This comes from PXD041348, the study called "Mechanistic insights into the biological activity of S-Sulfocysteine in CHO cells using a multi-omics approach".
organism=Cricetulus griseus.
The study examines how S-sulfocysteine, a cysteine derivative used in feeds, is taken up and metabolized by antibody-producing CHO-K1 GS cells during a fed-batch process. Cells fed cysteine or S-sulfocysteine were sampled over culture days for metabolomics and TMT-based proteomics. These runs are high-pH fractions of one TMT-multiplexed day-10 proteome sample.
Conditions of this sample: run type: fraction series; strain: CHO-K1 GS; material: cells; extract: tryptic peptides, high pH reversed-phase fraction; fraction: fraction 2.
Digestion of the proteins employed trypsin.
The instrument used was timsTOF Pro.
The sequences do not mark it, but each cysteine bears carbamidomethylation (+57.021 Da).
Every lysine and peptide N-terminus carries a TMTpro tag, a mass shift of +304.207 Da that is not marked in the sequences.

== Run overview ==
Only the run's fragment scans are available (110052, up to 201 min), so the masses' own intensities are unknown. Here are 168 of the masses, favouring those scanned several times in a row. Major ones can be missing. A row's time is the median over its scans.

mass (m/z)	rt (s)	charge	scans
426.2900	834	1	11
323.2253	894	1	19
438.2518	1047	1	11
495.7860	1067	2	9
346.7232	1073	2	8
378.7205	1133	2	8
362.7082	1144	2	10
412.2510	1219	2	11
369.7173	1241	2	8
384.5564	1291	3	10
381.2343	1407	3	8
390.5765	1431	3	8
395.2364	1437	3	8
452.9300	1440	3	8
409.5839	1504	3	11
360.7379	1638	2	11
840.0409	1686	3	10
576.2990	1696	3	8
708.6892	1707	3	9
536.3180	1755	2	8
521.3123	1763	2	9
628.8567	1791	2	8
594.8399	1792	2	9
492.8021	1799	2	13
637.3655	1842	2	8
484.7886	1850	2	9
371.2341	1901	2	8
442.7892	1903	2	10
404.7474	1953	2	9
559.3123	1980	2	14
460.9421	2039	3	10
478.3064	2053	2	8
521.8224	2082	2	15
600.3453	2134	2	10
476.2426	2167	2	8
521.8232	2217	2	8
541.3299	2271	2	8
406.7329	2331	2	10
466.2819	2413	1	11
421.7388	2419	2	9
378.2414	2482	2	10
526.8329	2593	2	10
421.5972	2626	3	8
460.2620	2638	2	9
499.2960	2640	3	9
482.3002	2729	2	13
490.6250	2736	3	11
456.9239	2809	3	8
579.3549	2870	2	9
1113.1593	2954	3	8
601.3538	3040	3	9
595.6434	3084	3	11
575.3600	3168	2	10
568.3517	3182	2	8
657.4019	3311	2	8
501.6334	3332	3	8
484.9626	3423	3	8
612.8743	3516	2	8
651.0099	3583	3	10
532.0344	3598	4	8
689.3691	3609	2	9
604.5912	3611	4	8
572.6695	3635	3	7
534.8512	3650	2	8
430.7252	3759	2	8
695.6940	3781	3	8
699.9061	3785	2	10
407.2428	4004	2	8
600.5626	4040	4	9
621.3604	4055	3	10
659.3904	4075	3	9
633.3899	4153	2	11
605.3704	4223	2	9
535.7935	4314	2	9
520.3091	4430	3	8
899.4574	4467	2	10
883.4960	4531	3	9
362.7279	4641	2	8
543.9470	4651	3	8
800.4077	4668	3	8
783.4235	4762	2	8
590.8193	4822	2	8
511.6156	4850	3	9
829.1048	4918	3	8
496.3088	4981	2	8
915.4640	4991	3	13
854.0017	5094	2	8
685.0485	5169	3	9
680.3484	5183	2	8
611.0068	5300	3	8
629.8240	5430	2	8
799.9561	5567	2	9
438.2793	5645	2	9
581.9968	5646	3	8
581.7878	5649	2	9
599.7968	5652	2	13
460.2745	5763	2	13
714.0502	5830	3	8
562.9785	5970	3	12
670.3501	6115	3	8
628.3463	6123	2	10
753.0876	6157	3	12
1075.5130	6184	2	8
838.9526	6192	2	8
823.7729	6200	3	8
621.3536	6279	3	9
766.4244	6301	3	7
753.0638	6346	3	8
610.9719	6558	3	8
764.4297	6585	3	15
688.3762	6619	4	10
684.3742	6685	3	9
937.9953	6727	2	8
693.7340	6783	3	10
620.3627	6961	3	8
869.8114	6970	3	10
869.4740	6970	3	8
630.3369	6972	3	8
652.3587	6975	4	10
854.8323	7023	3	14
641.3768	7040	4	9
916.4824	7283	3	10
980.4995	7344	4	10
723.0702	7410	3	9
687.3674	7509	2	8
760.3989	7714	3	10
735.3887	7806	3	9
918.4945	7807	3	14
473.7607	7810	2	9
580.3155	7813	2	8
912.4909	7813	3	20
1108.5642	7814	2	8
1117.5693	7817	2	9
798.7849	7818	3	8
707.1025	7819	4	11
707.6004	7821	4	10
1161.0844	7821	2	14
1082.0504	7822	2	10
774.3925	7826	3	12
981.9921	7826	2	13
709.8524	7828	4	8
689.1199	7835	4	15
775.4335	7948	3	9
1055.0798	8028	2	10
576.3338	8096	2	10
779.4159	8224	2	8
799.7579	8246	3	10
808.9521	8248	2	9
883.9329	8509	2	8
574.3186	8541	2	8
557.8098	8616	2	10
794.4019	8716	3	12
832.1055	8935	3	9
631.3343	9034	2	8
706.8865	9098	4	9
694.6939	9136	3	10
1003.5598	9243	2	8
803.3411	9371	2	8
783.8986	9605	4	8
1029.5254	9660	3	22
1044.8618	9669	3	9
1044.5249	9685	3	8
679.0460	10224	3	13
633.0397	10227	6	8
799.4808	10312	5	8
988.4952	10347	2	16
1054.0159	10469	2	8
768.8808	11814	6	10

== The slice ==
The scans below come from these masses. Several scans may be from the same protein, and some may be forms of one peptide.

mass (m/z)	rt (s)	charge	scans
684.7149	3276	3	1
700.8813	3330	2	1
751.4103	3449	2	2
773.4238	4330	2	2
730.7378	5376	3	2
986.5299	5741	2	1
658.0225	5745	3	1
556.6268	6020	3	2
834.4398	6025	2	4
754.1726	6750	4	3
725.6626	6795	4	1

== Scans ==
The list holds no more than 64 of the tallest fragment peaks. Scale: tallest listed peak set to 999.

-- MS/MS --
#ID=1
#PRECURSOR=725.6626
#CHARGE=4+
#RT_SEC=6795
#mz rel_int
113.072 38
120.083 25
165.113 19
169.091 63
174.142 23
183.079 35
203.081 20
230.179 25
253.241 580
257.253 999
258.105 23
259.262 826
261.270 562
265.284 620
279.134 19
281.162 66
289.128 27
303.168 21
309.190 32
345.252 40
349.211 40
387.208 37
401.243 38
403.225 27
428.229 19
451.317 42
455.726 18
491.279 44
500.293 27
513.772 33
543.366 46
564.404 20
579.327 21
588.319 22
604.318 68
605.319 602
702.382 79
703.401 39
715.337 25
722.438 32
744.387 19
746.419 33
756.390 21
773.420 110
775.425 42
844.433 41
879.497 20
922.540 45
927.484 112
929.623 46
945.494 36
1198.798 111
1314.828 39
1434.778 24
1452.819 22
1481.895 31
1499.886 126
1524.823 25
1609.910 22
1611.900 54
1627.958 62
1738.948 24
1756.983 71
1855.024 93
Interpreted peaks: y1 = 451.317, b2 = 491.279, y4++ = 543.366, b3 = 605.319, b4 = 702.382, b5-NH3 = 756.390, b5 = 773.420, b6 = 844.433, b7-H2O = 927.484, b7 = 945.494, y5 = 1198.798, y8-H2O = 1481.895, y8 = 1499.886, y9-H2O = 1609.910, y9 = 1627.958, y10 = 1756.983
First choice: GENPAATVVEQGEDITTKK
Match probability: 99%
From: peptidylprolyl isomerase (Fkbp5, G3HZU7)

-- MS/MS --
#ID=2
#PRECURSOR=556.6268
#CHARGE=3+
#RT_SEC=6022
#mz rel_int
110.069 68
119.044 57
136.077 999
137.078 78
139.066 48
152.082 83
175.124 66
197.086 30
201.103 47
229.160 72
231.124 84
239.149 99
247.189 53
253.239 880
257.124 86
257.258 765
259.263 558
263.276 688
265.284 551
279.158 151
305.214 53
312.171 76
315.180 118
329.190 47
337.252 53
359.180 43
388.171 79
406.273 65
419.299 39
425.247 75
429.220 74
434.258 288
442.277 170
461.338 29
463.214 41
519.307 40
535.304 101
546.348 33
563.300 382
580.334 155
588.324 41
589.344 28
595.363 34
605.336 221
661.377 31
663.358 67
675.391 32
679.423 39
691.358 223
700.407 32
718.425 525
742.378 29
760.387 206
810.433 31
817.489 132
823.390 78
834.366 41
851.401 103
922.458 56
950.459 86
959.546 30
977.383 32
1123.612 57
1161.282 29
Interpreted peaks: imm(Y) = 136.077, whole tag = 305.214, y3-NH3 = 312.171, y3 = 329.190, y4-NH3 = 425.247, b1 = 434.258, y4 = 442.277, a2 = 535.304, b2 = 563.300, y5 = 605.336, a3 = 663.358, b3 = 691.358, y6 = 718.425, y7 = 817.489, b4-NH3 = 834.366, a5 = 922.458, b5 = 950.459
First choice: EEQCVLYLGPR
Match probability: 99%
From: peptidylprolyl isomerase (Fkbp5, G3HZU7)

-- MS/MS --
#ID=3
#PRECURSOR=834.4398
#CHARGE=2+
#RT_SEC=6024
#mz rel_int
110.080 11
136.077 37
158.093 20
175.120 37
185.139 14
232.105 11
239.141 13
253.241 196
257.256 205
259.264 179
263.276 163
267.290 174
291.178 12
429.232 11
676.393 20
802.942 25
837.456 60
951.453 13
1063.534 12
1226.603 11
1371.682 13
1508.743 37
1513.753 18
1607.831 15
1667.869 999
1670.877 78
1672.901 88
Interpreted peaks: imm(Y) = 136.077, y1-NH3 = 158.093, y1 = 175.120, b6 = 1063.534, b7 = 1226.603, p = 1667.869
First choice: EEQCVLYLGPR
Match probability: 90%
From: peptidylprolyl isomerase (Fkbp5, G3HZU7)

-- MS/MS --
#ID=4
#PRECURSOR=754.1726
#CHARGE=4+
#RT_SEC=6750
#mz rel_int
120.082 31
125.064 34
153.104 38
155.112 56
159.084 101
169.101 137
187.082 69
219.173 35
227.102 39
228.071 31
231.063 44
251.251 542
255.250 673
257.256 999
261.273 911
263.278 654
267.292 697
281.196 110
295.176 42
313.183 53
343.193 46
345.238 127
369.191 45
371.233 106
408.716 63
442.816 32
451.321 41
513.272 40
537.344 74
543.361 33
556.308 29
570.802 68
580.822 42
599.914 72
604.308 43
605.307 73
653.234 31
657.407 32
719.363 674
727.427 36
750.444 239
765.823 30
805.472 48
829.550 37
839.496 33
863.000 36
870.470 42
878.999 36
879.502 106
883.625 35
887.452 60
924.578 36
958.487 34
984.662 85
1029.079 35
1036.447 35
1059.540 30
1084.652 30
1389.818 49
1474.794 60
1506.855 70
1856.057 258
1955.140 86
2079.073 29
Against scan 1, the neutral mass is about 114.04 Da heavier. Recurring here: scan 1's y1 and y4++. Moved by the same mass: scan 1's b3 to 719.363 (b4 here), b5 to 887.452 (b6 here), b6 to 958.487 (b7 here), b7 to 1059.540 (b8 here).
Interpreted peaks: y1 = 451.321, y4++ = 543.361, y5++ = 599.914, y6++ = 657.407, b4 = 719.363, y8++ = 750.444, y9-H2O++ = 805.472, y10-NH3++ = 870.470, y10++ = 878.999, y2 = 883.625, b6 = 887.452, b7 = 958.487, y3 = 984.662, b8 = 1059.540, y11 = 1856.057, y12 = 1955.140
First choice: NGENPAATVVEQGEDITTKK
Match probability: 99%
From: peptidylprolyl isomerase (Fkbp5, G3HZU7)

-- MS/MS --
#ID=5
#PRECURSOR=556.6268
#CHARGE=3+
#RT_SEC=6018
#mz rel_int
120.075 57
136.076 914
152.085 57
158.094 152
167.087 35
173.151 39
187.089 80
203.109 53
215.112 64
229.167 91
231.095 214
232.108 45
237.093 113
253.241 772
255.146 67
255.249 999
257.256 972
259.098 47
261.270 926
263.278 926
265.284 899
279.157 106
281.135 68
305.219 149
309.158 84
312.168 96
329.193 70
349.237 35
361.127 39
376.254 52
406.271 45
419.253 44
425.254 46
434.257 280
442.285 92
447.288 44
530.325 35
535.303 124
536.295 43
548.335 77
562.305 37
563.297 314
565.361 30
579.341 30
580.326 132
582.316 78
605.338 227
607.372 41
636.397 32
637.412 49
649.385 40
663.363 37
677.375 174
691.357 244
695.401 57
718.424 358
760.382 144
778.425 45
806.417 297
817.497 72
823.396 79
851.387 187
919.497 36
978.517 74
The same precursor as scan 2 and at about the same time. The peaks in common include that scan's b1, b2, b3, y3, y5, y6 and y7.
Interpreted peaks: imm(Y) = 136.076, y1-NH3 = 158.094, y2-NH3 = 255.146, y3-NH3 = 312.168, y3 = 329.193, y4-NH3 = 425.254, b1 = 434.257, a2 = 535.303, b2 = 563.297, y5 = 605.338, a3 = 663.363, b3 = 691.357, y6 = 718.424, y7 = 817.497, a4 = 823.396, b4 = 851.387
First choice: EEQCVLYLGPR
Match probability: 99%
From: peptidylprolyl isomerase (Fkbp5, G3HZU7)

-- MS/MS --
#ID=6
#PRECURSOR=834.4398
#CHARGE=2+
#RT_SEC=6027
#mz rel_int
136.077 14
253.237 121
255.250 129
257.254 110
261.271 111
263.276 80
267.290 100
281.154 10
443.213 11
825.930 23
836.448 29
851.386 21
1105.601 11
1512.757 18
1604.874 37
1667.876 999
Interpreted peaks: imm(Y) = 136.077, p-NH3++ = 825.930, b4 = 851.386, y9 = 1105.601, p = 1667.876
First choice: EEQCVLYLGPR
Match probability: 60%
Also possible: anything else (40%)
From: peptidylprolyl isomerase (Fkbp5, G3HZU7), if the peptide is right

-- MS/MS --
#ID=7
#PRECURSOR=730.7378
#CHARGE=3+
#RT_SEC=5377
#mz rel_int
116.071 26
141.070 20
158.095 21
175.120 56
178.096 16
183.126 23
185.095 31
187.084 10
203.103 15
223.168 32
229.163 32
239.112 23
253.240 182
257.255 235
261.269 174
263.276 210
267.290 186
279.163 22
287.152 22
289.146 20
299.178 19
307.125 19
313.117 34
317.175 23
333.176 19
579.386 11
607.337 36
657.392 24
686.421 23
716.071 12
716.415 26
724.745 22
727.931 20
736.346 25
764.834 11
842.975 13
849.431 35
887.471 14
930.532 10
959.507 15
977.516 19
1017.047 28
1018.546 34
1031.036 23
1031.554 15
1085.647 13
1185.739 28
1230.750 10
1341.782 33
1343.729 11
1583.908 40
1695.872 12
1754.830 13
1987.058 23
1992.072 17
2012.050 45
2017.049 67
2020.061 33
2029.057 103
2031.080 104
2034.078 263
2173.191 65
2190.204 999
Interpreted peaks: y1-NH3 = 158.095, y1 = 175.120, b3-NH3 = 686.421, p-H2O+++ = 724.745, b10++ = 727.931, y6 = 736.346, b12++ = 842.975, y7 = 849.431, b7 = 1085.647, b9 = 1341.782, b11 = 1583.908, p = 2190.204
First choice: IREPLTAQQLETTTER
Match probability: 90%
From: Coiled-coil and C2 domain-containing protein 1A (H671_3g9836, A0A061I841)

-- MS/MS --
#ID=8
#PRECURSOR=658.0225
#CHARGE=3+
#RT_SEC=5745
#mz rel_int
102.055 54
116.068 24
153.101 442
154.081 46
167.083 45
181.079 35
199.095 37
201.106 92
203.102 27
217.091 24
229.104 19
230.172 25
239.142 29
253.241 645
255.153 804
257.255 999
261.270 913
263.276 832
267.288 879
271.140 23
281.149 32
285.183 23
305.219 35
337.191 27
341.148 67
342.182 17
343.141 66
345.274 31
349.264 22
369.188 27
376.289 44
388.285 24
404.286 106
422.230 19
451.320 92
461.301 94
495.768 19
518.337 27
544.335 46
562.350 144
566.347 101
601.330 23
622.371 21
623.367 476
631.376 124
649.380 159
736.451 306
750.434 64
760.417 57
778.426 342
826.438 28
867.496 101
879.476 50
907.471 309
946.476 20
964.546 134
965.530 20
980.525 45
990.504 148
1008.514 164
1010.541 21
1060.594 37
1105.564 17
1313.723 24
Interpreted peaks: imm(E) = 102.055, int PMI = 342.182, a1 = 376.289, b1 = 404.286, y1 = 451.320, b2 = 461.301, b3-H2O = 544.335, b3 = 562.350, y2 = 566.347, y3 = 623.367, b4-H2O = 631.376, b4 = 649.380, y4 = 736.451, a5 = 750.434, b5-H2O = 760.417, b5 = 778.426, y5 = 867.496, a6 = 879.476, b6 = 907.471, y6 = 964.546, a7 = 980.525, b7-H2O = 990.504, b7 = 1008.514, b8 = 1105.564
First choice: VGTSEETPMIGDK
Match probability: 99%
From: peptidylprolyl isomerase (Fkbp5, G3HZU7)

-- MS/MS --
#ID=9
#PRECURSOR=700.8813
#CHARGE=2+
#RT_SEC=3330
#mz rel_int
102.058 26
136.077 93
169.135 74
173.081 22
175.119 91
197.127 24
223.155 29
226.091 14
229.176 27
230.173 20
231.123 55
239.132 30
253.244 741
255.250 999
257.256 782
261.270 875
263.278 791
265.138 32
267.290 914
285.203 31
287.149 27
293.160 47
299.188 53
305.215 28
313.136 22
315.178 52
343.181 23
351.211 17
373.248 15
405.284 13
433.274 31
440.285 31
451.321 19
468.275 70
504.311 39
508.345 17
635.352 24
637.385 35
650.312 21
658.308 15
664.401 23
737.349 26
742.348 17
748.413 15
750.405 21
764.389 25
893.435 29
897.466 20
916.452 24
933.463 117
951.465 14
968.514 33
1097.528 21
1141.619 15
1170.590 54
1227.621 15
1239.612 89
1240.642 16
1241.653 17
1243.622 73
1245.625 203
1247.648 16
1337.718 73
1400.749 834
Interpreted peaks: whole tag = 305.215, a1 = 405.284, b1 = 433.274, y1 = 451.321, b2 = 504.311, y2 = 508.345, b3 = 635.352, y3 = 637.385, y4-H2O = 748.413, b4 = 764.389, b5 = 893.435, y5 = 897.466, y6 = 968.514
First choice: QAMEEGK
Match probability: 90%
From: peptidylprolyl isomerase (Fkbp5, G3HZU7)

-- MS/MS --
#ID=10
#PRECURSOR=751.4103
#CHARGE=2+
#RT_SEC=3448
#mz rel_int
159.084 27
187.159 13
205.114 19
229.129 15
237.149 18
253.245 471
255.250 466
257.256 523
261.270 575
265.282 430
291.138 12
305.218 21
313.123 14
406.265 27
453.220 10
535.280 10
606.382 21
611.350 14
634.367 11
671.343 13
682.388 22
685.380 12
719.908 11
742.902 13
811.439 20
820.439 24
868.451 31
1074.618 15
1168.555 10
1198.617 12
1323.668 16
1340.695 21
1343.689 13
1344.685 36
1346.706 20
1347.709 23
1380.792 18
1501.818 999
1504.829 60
Interpreted peaks: b1 = 406.265, a3 = 606.382, y2 = 611.350, b3 = 634.367, y3 = 682.388, p-NH3++ = 742.902, y4 = 811.439, b5 = 820.439, y5 = 868.451, p = 1501.818
First choice: TVEGEACK
Match probability: 90%
From: peptidylprolyl isomerase (Fkbp5, G3HZU7)

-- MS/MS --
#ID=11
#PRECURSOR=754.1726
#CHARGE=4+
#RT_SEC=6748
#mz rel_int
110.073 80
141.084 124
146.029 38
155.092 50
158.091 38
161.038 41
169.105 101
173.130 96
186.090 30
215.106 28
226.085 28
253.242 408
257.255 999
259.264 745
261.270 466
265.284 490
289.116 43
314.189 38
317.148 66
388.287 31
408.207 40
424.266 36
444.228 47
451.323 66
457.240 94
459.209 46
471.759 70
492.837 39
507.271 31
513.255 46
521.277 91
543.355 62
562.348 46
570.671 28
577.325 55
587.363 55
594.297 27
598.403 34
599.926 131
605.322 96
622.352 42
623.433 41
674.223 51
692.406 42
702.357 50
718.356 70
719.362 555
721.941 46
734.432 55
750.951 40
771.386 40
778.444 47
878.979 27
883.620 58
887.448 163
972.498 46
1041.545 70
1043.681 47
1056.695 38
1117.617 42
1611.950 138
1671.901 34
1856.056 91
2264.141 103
Same precursor as scan 4 and at about the same time. Shared peaks include scan 4's b4, b6, y1, y2, y4++ and y11.
Interpreted peaks: y1 = 451.323, y3++ = 492.837, y4++ = 543.355, a3 = 577.325, b3 = 605.322, b4 = 719.362, y7++ = 721.941, y2 = 883.620, b6 = 887.448, b8-H2O = 1041.545, y11 = 1856.056
First choice: NGENPAATVVEQGEDITTKK
Match probability: 90%
From: peptidylprolyl isomerase (Fkbp5, G3HZU7)

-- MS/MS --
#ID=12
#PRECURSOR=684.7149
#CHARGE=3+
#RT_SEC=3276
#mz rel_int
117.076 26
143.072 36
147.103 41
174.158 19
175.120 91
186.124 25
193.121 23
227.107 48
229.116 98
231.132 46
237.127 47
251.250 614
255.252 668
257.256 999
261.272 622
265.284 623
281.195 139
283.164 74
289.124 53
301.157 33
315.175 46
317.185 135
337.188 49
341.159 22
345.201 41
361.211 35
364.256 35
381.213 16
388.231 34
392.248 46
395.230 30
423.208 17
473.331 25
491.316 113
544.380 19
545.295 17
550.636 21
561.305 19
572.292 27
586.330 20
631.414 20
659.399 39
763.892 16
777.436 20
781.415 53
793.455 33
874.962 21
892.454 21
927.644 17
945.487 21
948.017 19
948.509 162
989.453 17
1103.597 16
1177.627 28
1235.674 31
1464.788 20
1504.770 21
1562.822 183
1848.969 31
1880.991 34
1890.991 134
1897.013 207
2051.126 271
Interpreted peaks: y1 = 175.120, a1 = 364.256, y4 = 388.231, b1 = 392.248, b2 = 491.316, y8++ = 561.305, a4 = 631.414, b4 = 659.399, y14++ = 781.415, y8-H2O = 1103.597, y10 = 1235.674, y13 = 1464.788
First choice: SVPAASGGGDKEAAAR
Match probability: 90%
From: Neurabin-2 isoform X2 (LOC100761853, A0A9J7JX30)

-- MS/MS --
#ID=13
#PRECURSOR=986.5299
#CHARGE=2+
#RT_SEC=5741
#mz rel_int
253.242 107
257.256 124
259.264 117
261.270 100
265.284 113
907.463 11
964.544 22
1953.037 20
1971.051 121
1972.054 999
Interpreted peaks: b6 = 907.463, y6 = 964.544, p = 1972.054
First choice: VGTSEETPMIGDK
Match probability: 60%
Also possible: anything else (40%)
From: peptidylprolyl isomerase (Fkbp5, G3HZU7), if the peptide is right

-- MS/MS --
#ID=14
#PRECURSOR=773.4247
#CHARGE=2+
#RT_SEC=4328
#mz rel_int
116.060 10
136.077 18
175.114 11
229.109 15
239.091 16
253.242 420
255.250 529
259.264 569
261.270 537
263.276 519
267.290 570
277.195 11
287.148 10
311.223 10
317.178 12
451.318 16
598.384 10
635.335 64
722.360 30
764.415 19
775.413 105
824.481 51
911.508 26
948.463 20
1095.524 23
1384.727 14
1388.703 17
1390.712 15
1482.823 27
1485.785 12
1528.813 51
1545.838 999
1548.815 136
Interpreted peaks: y1 = 451.318, y2 = 598.384, b3 = 635.335, b4 = 722.360, p-H2O++ = 764.415, y4 = 824.481, y5 = 911.508, b6 = 948.463, b7 = 1095.524, p = 1545.838
First choice: NTDSPEFK
Match probability: 90%
From: Coiled-coil and C2 domain-containing protein 1A (H671_3g9836, A0A061I841)

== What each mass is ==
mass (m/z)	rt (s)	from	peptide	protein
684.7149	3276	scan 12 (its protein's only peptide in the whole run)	SVPAASGGGDKEAAAR	Neurabin-2 isoform X2 (A0A9J7JX30) (rests on one peptide)
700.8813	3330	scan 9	QAMEEGK	Fkbp5
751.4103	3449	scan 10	TVEGEACK	Fkbp5
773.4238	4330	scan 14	NTDSPEFK	Coiled-coil and C2 domain-containing protein 1A (A0A061I841)
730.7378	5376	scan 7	IREPLTAQQLETTTER	Coiled-coil and C2 domain-containing protein 1A (A0A061I841)
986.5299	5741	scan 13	VGTSEETPMIGDK (uncertain)	Fkbp5, if the peptide is right
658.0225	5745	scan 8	VGTSEETPMIGDK	Fkbp5
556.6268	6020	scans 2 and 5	EEQCVLYLGPR	Fkbp5
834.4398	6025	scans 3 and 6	EEQCVLYLGPR	Fkbp5
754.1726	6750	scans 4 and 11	NGENPAATVVEQGEDITTKK	Fkbp5
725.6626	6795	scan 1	GENPAATVVEQGEDITTKK	Fkbp5

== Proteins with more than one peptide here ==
- Scans 1, 2, 3, 4, 5, 8, 9, 10 and 11: 6 peptides of peptidylprolyl isomerase (Fkbp5, G3HZU7). These scans cover residues 10-29, 40-52, 212-222, 433-440 and 445-451 of its 456 residues. Scans 6 and 13 may belong here too.
- Scans 7 and 14: 2 peptides of Coiled-coil and C2 domain-containing protein 1A (H671_3g9836, A0A061I841). These scans cover residues 704-711 and 790-805 of its 950 residues.